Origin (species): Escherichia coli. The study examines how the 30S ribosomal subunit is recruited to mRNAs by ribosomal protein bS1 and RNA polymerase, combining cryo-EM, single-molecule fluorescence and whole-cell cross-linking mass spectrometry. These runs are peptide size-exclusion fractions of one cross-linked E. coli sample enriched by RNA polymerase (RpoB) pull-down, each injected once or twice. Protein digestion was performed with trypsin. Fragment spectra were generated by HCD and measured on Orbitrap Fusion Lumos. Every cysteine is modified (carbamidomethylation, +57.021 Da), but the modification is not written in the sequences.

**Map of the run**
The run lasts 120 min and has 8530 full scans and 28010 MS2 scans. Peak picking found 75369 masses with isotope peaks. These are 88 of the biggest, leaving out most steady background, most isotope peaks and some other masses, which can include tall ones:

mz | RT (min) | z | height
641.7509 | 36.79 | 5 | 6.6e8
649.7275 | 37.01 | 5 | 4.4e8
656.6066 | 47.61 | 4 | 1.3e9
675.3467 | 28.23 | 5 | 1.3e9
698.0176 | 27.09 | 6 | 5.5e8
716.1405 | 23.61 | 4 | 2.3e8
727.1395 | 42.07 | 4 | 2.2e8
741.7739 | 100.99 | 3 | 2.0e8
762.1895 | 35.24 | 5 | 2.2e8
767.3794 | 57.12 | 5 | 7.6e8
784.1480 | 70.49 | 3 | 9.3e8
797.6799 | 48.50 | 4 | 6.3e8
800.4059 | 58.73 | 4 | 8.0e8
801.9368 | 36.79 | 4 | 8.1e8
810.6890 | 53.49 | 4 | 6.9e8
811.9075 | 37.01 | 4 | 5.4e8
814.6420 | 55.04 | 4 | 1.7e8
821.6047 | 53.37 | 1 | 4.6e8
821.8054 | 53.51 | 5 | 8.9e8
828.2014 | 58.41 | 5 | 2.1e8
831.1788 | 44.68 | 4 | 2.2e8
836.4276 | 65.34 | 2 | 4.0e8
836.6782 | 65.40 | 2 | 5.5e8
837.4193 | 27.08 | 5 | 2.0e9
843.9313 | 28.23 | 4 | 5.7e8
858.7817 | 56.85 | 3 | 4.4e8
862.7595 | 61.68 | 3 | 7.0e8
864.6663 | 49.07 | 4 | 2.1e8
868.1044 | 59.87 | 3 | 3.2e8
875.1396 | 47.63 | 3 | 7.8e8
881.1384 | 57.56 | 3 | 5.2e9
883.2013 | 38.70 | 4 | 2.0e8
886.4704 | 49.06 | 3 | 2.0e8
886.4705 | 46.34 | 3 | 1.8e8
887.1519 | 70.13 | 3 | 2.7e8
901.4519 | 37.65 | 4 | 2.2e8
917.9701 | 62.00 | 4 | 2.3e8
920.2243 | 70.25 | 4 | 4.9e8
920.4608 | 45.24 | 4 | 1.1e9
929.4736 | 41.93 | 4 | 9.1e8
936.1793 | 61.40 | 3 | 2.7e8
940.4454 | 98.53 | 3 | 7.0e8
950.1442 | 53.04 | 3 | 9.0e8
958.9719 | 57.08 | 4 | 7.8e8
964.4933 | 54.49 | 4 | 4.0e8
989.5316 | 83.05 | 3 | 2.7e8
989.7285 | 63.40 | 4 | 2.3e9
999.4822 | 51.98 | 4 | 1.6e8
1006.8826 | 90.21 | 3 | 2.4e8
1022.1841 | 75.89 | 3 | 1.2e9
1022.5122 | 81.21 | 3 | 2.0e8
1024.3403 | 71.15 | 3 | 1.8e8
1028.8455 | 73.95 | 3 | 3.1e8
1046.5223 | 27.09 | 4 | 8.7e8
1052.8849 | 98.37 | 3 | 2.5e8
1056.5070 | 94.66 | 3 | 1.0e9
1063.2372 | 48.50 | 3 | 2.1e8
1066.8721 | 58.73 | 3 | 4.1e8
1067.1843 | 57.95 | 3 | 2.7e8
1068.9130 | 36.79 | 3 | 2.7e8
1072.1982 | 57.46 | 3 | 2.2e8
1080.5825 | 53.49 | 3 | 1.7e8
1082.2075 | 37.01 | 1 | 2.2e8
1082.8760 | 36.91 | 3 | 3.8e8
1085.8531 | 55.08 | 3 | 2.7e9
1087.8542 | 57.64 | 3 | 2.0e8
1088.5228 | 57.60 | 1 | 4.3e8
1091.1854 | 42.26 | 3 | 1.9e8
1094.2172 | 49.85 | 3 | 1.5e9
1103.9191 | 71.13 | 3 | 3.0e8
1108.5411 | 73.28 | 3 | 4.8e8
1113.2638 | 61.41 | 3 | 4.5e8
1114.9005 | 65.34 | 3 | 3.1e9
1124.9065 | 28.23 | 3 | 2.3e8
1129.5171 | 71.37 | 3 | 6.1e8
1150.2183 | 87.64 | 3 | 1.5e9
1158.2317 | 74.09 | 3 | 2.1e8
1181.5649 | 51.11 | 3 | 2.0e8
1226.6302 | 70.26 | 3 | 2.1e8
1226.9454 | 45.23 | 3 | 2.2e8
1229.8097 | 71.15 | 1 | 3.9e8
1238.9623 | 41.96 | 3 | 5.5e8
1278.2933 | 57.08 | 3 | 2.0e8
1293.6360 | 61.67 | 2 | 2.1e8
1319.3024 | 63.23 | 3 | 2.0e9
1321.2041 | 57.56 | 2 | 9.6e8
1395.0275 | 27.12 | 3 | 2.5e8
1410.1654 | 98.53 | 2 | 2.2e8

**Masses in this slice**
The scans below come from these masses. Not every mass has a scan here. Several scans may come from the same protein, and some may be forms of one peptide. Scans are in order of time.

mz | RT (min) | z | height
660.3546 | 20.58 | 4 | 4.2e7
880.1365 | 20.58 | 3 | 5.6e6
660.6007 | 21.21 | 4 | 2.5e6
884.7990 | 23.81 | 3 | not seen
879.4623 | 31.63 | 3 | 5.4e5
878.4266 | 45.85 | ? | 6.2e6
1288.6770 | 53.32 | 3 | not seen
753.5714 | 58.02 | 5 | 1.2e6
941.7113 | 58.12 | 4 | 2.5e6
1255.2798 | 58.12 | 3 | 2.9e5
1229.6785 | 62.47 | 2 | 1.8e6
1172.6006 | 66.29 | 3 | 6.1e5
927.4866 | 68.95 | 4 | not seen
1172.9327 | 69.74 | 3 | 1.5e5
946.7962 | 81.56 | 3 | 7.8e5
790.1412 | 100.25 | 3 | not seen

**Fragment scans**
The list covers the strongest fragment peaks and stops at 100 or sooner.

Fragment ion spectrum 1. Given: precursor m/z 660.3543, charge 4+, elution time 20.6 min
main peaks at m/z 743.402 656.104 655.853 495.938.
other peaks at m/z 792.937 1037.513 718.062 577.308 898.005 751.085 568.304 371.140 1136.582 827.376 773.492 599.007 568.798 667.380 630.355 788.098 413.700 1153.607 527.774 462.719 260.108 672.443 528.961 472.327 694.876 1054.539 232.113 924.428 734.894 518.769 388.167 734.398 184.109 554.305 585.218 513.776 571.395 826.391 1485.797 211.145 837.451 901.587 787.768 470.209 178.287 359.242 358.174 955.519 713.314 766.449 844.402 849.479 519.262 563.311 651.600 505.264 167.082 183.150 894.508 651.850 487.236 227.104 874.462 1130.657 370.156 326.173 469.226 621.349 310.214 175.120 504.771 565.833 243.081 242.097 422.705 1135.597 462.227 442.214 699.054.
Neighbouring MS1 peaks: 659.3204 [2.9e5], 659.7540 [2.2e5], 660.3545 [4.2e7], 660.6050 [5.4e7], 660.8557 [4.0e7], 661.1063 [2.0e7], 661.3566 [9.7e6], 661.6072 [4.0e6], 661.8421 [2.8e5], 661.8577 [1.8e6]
Assigned peaks: y1 at 175.120, y3 at 359.242, y4 at 472.327, y5 at 571.395, y6 at 672.443, y7 at 773.492, y8 at 901.587, y10 at 1130.657, y10++ at 565.833, y11++ at 630.355, y12++ at 694.876, y13 at 1485.797, y13++ at 743.402, y13+++ at 495.938, y14++ at 792.937, y14+++ at 528.961, y15++ at 849.479, y16++ at 898.005, y16+++ at 599.007, y17++ at 955.519, y19+++ at 699.054, y20+++ at 718.062, y21+++ at 751.085, y23+++ at 837.451, b2 at 260.108, b3 at 388.167, b4 at 487.236, b8 at 844.402, b8++ at 422.705, b10 at 1054.539, b10++ at 527.774, b11 at 1153.607, b11++ at 577.308, y11-H2O++ at 621.349, y13-H2O++ at 734.398, y13-NH3++ at 734.894, b2-H2O at 242.097, b2-NH3 at 243.081, b3-H2O at 370.156, b3-NH3 at 371.140, b4-H2O at 469.226, b4-NH3 at 470.209, b8-H2O at 826.391, b8-NH3 at 827.376, b8-H2O++ at 413.700, b9-NH3 at 924.428, b9-H2O++ at 462.227, b9-NH3++ at 462.719, b10-NH3 at 1037.513, b10-H2O++ at 518.769, b10-NH3++ at 519.262, b11-H2O at 1135.597, b11-NH3 at 1136.582, b11-H2O++ at 568.304, b11-NH3++ at 568.798, a2 at 232.113, parent-H2O++++ at 655.853, parent-NH3++++ at 656.104, int(PL-CO) at 183.150, int(PL) at 211.145, int(PE) at 227.104, int(PLV) at 310.214, int(DPL) at 326.173, int(NDK) at 358.174, int(PEEND) at 585.218, int(PEENDK) at 713.314
Top candidate: QMQVGGKDPLVPEENDKTTVIALR [99%]

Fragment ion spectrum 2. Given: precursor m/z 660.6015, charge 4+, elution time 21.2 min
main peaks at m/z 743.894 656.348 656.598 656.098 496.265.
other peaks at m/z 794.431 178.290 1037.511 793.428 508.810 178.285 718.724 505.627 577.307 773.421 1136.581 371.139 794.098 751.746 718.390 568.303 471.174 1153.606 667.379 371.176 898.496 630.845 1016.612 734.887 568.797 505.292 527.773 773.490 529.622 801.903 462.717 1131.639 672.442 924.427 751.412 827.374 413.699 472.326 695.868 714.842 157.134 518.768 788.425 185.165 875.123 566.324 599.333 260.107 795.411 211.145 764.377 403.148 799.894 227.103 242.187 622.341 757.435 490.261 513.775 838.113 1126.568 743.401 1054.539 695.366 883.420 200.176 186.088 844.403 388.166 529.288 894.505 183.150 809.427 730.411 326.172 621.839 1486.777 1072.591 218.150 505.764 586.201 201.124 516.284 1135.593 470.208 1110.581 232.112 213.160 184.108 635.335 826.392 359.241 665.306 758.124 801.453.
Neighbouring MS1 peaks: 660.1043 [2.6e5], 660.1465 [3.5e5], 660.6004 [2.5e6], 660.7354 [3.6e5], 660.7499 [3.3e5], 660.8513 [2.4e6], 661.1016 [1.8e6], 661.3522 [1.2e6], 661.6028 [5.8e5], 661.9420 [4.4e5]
Against scan 1, the neutral mass is about 0.99 Da heavier. The peaks in common include that scan's b10, b10++, b11, b11++, y3, y4, y6 and y7. Moved by the same mass, divided by the ion's charge: scan 1's y10 to 1131.639, y10++ to 566.324, y11++ to 630.845, y12++ to 695.366, y13 to 1486.777.
Assigned peaks: y3 at 359.241, y4 at 472.326, y6 at 672.442, y7 at 773.490, y9 at 1016.612, y9++ at 508.810, y10 at 1131.639, y10++ at 566.324, y11++ at 630.845, y12++ at 695.366, y13 at 1486.777, y13++ at 743.894, y13+++ at 496.265, y14++ at 793.428, y14+++ at 529.288, y16++ at 898.496, y16+++ at 599.333, y20+++ at 718.390, y21+++ at 751.412, y22+++ at 794.098, b2 at 260.107, b3 at 388.166, b8 at 844.403, b10 at 1054.539, b10++ at 527.773, b11 at 1153.606, b11++ at 577.307, y11-H2O++ at 621.839, y13-H2O++ at 734.887, b3-NH3 at 371.139, b4-NH3 at 470.208, b8-H2O at 826.392, b8-NH3 at 827.374, b8-H2O++ at 413.699, b9-NH3 at 924.427, b9-NH3++ at 462.717, b10-NH3 at 1037.511, b10-H2O++ at 518.768, b11-H2O at 1135.593, b11-NH3 at 1136.581, b11-H2O++ at 568.303, b11-NH3++ at 568.797, a2 at 232.112, parent-H2O++++ at 656.098, parent-NH3++++ at 656.348, int(PL-CO) at 183.150, int(LV-CO) at 185.165, int(TV) at 201.124, int(PL) at 211.145, int(LV) at 213.160, int(PE) at 227.103, int(DPL) at 326.172, int(PEEN(deam)) at 471.174, int(PEEN(deam)D) at 586.201, y14+++ M+1 at 529.622, y11-H2O++ M+1 at 622.341, parent-NH3++++ M+1 at 656.598, y12++ M+1 at 695.868, y20+++ M+1 at 718.724, y21+++ M+1 at 751.746, y22+++ M+1 at 794.431
Top candidate: QMQVGGKDPLVPEEN(deam)DKTTVIALR [99%]

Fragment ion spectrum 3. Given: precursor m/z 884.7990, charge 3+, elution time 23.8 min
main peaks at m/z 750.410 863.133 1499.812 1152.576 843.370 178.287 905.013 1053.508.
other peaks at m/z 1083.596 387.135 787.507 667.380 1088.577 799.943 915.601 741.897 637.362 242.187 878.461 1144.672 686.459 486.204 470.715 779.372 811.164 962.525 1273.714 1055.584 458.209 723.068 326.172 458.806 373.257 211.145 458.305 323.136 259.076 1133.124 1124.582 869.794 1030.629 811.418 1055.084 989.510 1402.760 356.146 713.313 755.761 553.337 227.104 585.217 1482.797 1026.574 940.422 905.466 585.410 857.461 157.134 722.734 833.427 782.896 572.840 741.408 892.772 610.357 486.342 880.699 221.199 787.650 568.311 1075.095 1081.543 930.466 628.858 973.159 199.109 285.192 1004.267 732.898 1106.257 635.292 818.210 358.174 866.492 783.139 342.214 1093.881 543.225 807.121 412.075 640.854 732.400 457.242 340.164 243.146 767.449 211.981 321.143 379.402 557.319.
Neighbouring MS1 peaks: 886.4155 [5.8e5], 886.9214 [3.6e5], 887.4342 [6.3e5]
Relative to scan 1, the neutral mass is about 13.99 Da heavier. Moved by the same mass, divided by the ion's charge: scan 1's y10++ to 572.840, y11++ to 637.362, y13 to 1499.812, y13++ to 750.410, y14++ to 799.943.
Assigned peaks: y3 at 373.257, y4 at 486.342, y5 at 585.410, y6 at 686.459, y7 at 787.507, y8 at 915.601, y8++ at 458.305, y9 at 1030.629, y10 at 1144.672, y10++ at 572.840, y11 at 1273.714, y11++ at 637.362, y12 at 1402.760, y13 at 1499.812, y13++ at 750.410, y14++ at 799.943, y16++ at 905.013, y17++ at 962.525, y18++ at 1026.574, y19++ at 1055.084, y20++ at 1083.596, y21++ at 1133.124, y21+++ at 755.761, y2-NH3 at 285.192, y13-NH3 at 1482.797, y13-H2O++ at 741.408, y13-NH3++ at 741.897, int(PE-CO) at 199.109, int(PL) at 211.145, int(PE) at 227.104, int(GGK) at 243.146, int(DPL) at 326.172, int(VGGK) at 342.214, int(PEE) at 356.146, int(NDK) at 358.174, int(PEEND) at 585.217, int(PEENDK) at 713.313, y8++ M+1 at 458.806, y19++ M+1 at 1055.584
Top candidate: QMQVGGKDPLVPEENDKTTVIALR(me) [85%]

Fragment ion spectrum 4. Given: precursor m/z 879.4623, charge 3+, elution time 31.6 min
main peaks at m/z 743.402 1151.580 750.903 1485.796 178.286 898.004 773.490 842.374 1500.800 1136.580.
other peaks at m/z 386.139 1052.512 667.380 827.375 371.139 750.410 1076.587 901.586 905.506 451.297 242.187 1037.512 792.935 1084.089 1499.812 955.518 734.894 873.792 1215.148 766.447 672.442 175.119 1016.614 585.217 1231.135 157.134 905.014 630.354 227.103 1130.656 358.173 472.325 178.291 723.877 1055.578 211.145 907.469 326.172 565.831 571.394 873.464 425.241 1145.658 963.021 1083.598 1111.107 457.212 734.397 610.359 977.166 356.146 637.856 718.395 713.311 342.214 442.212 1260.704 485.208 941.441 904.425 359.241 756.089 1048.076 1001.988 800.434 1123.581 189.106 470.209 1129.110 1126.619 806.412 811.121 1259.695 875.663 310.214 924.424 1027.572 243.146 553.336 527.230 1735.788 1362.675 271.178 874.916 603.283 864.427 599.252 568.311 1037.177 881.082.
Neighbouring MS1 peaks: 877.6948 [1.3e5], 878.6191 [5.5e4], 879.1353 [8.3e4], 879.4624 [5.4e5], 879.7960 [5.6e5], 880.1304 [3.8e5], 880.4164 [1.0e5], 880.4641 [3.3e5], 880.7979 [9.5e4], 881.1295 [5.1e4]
Assigned peaks: -
Top candidate: unidentified

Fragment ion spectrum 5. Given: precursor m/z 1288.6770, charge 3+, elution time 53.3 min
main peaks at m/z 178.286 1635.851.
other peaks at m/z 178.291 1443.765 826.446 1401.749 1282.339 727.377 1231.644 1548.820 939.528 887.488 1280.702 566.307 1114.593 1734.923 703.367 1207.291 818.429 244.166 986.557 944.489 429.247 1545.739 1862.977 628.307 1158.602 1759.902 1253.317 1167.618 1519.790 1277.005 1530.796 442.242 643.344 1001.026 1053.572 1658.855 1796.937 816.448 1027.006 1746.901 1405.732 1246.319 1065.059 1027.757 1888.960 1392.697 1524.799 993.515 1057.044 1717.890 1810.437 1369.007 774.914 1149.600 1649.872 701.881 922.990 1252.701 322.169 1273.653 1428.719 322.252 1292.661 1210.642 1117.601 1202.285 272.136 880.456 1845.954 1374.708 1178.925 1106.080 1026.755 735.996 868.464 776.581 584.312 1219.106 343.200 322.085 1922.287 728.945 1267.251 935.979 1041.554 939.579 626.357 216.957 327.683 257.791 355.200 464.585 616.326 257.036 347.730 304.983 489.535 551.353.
Assigned peaks: y2 at 244.166, y4 at 429.247, y5 at 566.307, y6 at 703.367, y7 at 816.448, y8 at 887.488, y9 at 986.557, y10 at 1117.601, y11 at 1231.644, y11++ at 616.326, y13 at 1401.749, y14 at 1548.820, y14++ at 774.914, y15 at 1635.851, y15++ at 818.429, y16 at 1734.923, y17 at 1862.977, y22++ at 1210.642, y25++ at 1405.732, b2 at 272.136, b4 at 442.242, b6 at 628.307, b7 at 727.377, b8 at 826.446, b9 at 939.528, b10 at 1053.572, b11 at 1167.618, b11++ at 584.312, b12 at 1280.702, b13 at 1443.765, b14 at 1530.796, b15 at 1658.855, b16 at 1759.902, b16++ at 880.456, b17++ at 944.489, b18++ at 1001.026, b19++ at 1065.059, b20++ at 1114.593, b31++ at 1717.890, b33++ at 1810.437, y3-NH3 at 355.200, y17-NH3 at 1845.954, y17-H2O++ at 922.990, y21-NH3++ at 1158.602, b11-H2O at 1149.600, b17-NH3++ at 935.979, b20-NH3++ at 1106.080, a12 at 1252.701, parent-H2O+++ at 1282.339, int(TQL) at 343.200
Top candidate: RDAVGEVVLNNLYSQTQLQVSFGINMVALHHGQPK as its M+1 isotope [99%]

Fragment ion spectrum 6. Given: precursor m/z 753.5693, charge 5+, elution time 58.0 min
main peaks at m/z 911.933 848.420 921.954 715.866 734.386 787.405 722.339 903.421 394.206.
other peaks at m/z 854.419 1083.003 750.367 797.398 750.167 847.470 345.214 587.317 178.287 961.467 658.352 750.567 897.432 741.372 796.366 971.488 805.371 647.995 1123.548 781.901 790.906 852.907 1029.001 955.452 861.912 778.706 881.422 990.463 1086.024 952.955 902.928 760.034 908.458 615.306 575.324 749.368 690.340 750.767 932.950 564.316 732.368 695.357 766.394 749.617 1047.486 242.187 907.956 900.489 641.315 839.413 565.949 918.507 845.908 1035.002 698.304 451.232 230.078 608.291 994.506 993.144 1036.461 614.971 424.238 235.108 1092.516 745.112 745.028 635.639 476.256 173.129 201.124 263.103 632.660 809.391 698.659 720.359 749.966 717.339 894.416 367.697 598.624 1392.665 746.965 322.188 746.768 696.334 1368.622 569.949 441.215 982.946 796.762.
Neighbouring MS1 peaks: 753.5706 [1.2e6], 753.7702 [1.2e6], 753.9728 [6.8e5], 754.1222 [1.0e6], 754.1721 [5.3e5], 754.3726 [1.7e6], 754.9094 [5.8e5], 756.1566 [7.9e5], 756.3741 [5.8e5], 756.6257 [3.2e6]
Assigned peaks: y3 at 345.214, y4 at 476.256, y5 at 575.324, y7 at 787.405, y7++ at 394.206, y8 at 900.489, y12++ at 658.352, y13++ at 715.866, y14++ at 797.398, y15++ at 854.419, y15+++ at 569.949, y16++ at 911.933, y16+++ at 608.291, y17++ at 961.467, y17+++ at 641.315, y18++ at 1035.002, y19++ at 1092.516, b3 at 322.188, b4 at 451.232, b5 at 564.316, b6 at 695.357, b7 at 766.394, b8 at 881.422, b8++ at 441.215, b9 at 994.506, b10 at 1123.548, b13++ at 741.372, b14++ at 790.906, b15++ at 848.420, b15+++ at 565.949, b16++ at 921.954, b16+++ at 614.971, b17++ at 971.488, b17+++ at 647.995, b18++ at 1029.001, b19++ at 1086.024, b20+++ at 778.706, b24++ at 1368.622, b25+++ at 955.452, b26+++ at 993.144, y15-NH3++ at 845.908, y16-H2O++ at 902.928, y16-NH3++ at 903.421, y17-NH3++ at 952.955, b13-H2O++ at 732.368, b14-H2O++ at 781.901, b15-H2O++ at 839.413, parent-H2O^5 at 749.966, parent-NH3^5 at 750.167, int(TV-CO) at 173.129, int(TV) at 201.124, int(DN) at 230.078, int(DF-CO) at 235.108, int(KI) at 242.187, int(DF) at 263.103, b16+++ M+1 at 615.306, parent-NH3^5 M+1 at 750.367, parent-NH3^5 M+2 at 750.567, parent-NH3^5 M+3 at 750.767
Top candidate: IAHELMADLEKETVDFVDNYDGTEKIPDVMPTK [99%]

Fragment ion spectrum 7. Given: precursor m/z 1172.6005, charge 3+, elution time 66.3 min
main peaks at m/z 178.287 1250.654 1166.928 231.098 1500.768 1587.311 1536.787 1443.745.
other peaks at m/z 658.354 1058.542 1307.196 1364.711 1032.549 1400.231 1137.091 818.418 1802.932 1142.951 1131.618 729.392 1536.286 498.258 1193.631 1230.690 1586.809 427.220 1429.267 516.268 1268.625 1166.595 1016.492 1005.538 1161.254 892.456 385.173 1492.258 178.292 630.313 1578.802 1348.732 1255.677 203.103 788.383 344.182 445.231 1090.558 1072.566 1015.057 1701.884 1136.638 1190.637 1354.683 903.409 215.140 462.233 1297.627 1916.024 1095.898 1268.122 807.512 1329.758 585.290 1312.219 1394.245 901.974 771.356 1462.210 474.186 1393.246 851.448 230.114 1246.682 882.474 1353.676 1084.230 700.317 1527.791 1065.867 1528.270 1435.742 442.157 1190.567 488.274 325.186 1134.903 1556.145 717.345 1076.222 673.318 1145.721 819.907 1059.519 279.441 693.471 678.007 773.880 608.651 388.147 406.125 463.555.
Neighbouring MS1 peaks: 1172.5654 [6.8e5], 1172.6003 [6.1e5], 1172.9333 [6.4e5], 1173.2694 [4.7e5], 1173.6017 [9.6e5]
Assigned peaks: y7 at 818.418, y9 at 1032.549, y10 at 1131.618, y11 at 1230.690, y12 at 1329.758, y15 at 1701.884, y15++ at 851.448, y16 at 1802.932, y16++ at 901.974, y17 at 1916.024, y18++ at 1015.057, y19++ at 1072.566, y20++ at 1137.091, y21++ at 1193.631, y22++ at 1250.654, y23++ at 1307.196, y24++ at 1364.711, y25++ at 1400.231, y26++ at 1443.745, y27++ at 1500.768, y28++ at 1536.286, y29++ at 1586.809, y30+++ at 1095.898, b2 at 231.098, b3 at 344.182, b4 at 445.231, b5 at 516.268, b6 at 630.313, b7 at 717.345, b8 at 788.383, b9 at 903.409, b10 at 1016.492, y27-NH3++ at 1492.258, b4-H2O at 427.220, b5-H2O at 498.258, b7-NH3 at 700.317, b8-NH3 at 771.356, a2 at 203.103, a5 at 488.274, parent-H2O+++ at 1166.595, parent-NH3+++ at 1166.928, int(IT) at 215.140, int(TQ) at 230.114, int(NSAD) at 388.147, int(TQED) at 474.186, y28++ M+1 at 1536.787, y29++ M+1 at 1587.311
Top candidate: TEITANSADINLEDLITQEDVVVTLSHQGYVK [99%]

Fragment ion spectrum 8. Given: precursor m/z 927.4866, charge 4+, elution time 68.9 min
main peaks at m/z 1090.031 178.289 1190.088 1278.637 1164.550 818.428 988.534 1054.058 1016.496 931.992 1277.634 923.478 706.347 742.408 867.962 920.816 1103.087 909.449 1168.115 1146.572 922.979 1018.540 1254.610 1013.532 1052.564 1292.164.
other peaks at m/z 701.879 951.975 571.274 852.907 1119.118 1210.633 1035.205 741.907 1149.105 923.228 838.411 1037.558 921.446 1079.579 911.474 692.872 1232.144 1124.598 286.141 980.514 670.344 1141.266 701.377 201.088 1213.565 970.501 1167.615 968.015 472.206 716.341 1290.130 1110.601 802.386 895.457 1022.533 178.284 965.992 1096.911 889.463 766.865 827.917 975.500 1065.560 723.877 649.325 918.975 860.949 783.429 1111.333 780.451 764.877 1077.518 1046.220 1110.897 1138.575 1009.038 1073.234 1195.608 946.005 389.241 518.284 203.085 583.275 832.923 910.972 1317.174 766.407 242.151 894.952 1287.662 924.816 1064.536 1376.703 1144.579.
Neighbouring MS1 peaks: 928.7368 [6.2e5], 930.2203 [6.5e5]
Assigned peaks: y13++ at 701.377, y15++ at 818.428, y16++ at 867.962, y17++ at 931.992, y18++ at 988.534, y19++ at 1052.564, y20++ at 1103.087, y22++ at 1210.633, y23++ at 1292.164, y26+++ at 975.500, y28+++ at 1046.220, y31+++ at 1141.266, b3 at 286.141, b5 at 472.206, b6 at 571.274, b7 at 670.344, b8 at 783.429, b11 at 1124.598, b12 at 1287.662, y17-NH3++ at 923.478, parent-H2O++++ at 922.979, parent-NH3++++ at 923.228, y13++ M+1 at 701.879
Top candidate: DAVGEVVLNNLYSQTQLQVSFGINMVALHHGQPK [90%]

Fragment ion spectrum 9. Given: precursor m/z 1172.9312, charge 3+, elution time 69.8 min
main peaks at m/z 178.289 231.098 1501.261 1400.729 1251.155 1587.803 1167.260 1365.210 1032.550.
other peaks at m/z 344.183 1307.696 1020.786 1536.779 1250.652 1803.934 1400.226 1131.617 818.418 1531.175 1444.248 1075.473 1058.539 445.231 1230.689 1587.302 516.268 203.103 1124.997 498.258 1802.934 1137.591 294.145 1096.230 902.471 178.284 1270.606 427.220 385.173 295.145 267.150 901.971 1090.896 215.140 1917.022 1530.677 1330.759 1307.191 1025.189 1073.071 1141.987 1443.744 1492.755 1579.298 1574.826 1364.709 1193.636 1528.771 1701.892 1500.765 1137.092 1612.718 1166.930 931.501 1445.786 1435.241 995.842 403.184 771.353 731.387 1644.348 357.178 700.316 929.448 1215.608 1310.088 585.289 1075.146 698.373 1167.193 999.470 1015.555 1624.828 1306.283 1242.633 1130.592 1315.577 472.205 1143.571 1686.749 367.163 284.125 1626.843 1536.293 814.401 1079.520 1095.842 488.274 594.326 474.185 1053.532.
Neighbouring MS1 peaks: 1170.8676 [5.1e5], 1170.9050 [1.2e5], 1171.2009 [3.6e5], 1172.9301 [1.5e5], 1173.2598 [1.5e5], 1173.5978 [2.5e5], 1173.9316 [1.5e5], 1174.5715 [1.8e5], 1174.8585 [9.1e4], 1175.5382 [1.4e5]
Compared with scan 7, the neutral mass is about 0.99 Da heavier. The peaks in common include scan 7's y16++, y20++, y21++, y22++, y23++, y24++, y25++ and y26++. Shifted by that mass, divided by the ion's charge: that scan's y27++ to 1501.261, y28++ to 1536.779, y29++ to 1587.302, y30+++ to 1096.230.
Assigned peaks: y5 at 594.326, y6 at 731.387, y7 at 818.418, y8 at 931.501, y9 at 1032.550, y10 at 1131.617, y11 at 1230.689, y15 at 1701.892, y16 at 1802.934, y16++ at 901.971, y20++ at 1137.092, y21++ at 1193.636, y22++ at 1250.652, y23++ at 1307.191, y24++ at 1364.709, y25++ at 1400.226, y26++ at 1443.744, y27++ at 1501.261, y28++ at 1536.779, y29++ at 1587.302, y29+++ at 1058.539, y30+++ at 1096.230, b2 at 231.098, b3 at 344.183, b4 at 445.231, b5 at 516.268, y26-NH3++ at 1435.241, y27-NH3++ at 1492.755, b4-H2O at 427.220, b5-H2O at 498.258, b7-H2O at 700.316, b8-H2O at 771.353, b10-H2O at 999.470, a2 at 203.103, a5 at 488.274, parent-H2O+++ at 1166.930, parent-NH3+++ at 1167.260, int(IT) at 215.140, int(NLE) at 357.178, int(NLED) at 472.205, int(TQED) at 474.185, y16++ M+1 at 902.471, y20++ M+1 at 1137.591, y22++ M+1 at 1251.155, y23++ M+1 at 1307.696, y25++ M+1 at 1400.729, y26++ M+1 at 1444.248, y29++ M+1 at 1587.803, y16 M+1 at 1803.934
Top candidate: TEITAN(deam)SADINLEDLITQEDVVVTLSHQGYVK [80%]; or TEITANSADIN(deam)LEDLITQEDVVVTLSHQGYVK [15%]

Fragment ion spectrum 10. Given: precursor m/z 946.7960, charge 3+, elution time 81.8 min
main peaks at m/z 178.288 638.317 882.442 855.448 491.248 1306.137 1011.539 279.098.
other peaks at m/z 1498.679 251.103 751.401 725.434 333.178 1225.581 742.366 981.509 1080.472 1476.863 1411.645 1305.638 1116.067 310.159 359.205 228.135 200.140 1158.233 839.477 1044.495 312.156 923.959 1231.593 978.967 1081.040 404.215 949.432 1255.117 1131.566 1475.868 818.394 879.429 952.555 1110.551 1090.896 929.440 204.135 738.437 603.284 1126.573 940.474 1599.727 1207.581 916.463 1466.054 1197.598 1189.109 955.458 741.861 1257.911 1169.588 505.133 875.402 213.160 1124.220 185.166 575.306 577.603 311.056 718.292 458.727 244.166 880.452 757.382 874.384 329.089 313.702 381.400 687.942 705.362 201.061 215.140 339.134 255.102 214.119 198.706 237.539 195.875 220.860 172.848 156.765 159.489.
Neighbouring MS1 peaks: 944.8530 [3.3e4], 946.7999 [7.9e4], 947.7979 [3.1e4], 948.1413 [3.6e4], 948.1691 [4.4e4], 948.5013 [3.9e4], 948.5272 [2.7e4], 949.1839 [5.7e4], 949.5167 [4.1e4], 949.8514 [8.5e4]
Assigned peaks: y2 at 204.135, y3 at 333.178, y4 at 404.215, y5 at 491.248, y6 at 638.317, y7 at 751.401, y8 at 882.442, y9 at 981.509, y10 at 1110.551, y11 at 1225.581, y13 at 1411.645, y14 at 1498.679, y15 at 1599.727, b2 at 213.160, b7 at 742.366, b8 at 855.448, b10 at 1011.539, b11 at 1126.573, y11-H2O at 1207.581, a2 at 185.166
Top candidate: LVDGDELIGVDLTSGEDEVMLFSAEGK [99%]

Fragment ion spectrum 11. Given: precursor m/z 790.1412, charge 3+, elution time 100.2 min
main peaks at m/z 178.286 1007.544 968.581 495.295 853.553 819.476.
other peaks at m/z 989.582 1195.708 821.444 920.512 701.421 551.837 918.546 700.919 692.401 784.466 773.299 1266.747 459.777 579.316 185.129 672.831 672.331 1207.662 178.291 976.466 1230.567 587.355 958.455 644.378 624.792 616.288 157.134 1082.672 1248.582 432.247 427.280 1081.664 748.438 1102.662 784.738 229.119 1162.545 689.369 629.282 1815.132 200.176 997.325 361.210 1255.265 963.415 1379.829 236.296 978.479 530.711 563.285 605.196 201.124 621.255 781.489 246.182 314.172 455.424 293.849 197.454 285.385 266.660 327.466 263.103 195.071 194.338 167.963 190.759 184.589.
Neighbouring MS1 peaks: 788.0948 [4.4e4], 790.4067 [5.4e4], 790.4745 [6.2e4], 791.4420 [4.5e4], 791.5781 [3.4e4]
Assigned peaks: y7 at 853.553, y7++ at 427.280, y8 at 968.581, y9 at 1081.664, y10 at 1195.708, y11 at 1266.747, y12 at 1379.829, b7 at 748.438, b8 at 819.476, b9 at 918.546, b9++ at 459.777, b10 at 989.582, b10++ at 495.295, b11 at 1102.662, b11++ at 551.837, b12++ at 587.355, b13++ at 644.378, b14++ at 700.919, b14-NH3++ at 692.401, parent-NH3+++ at 784.466, b14++ M+1 at 701.421, y9 M+1 at 1082.672
Top candidate: AHILEALAVALANIDPIIELIR [90%]
Likely co-fragmented peptide: LAEGEEFTVGQSISVELFADVK, charge 3, m/z 790.07; its peaks: b2 at 185.129, y2 at 246.182, b3 at 314.172, y3 at 361.210, y4 at 432.247, y5 at 579.316, b6 at 629.282, y7 at 821.444, y8 at 920.512, b9 at 976.466, y9 at 1007.544, y11 at 1207.662, b12 at 1248.582

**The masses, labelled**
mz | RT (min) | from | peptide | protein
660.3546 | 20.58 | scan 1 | QMQVGGKDPLVPEENDKTTVIALR | rpoZ
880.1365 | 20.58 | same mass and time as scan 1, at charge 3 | QMQVGGKDPLVPEENDKTTVIALR | rpoZ
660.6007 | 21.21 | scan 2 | QMQVGGKDPLVPEEN(deam)DKTTVIALR | rpoZ
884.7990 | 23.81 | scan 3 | QMQVGGKDPLVPEENDKTTVIALR(me) | rpoZ
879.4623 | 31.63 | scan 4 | not assigned | -
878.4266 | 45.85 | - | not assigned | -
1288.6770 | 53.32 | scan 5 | RDAVGEVVLNNLYSQTQLQVSFGINMVALHHGQPK as its M+1 isotope | gyrA
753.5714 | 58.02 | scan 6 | IAHELMADLEKETVDFVDNYDGTEKIPDVMPTK | gyrA
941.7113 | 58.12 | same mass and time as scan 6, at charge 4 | IAHELMADLEKETVDFVDNYDGTEKIPDVMPTK | gyrA
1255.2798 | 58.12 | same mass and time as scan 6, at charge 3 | IAHELMADLEKETVDFVDNYDGTEKIPDVMPTK | gyrA
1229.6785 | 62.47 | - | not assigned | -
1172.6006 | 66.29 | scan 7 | TEITANSADINLEDLITQEDVVVTLSHQGYVK | gyrA
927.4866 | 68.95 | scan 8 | DAVGEVVLNNLYSQTQLQVSFGINMVALHHGQPK | gyrA
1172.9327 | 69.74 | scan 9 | TEITAN(deam)SADINLEDLITQEDVVVTLSHQGYVK (site uncertain) | gyrA
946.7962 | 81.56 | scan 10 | LVDGDELIGVDLTSGEDEVMLFSAEGK | gyrA
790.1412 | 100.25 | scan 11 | AHILEALAVALANIDPIIELIR | gyrA

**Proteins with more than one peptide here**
- Scans 5, 6, 7, 8, 9, 10 and 11: 6 peptides of DNA gyrase subunit A (gyrA, P0AES4). These scans cover residues 130-162, 309-343, 377-398, 519-550 and 676-702 of its 875 residues.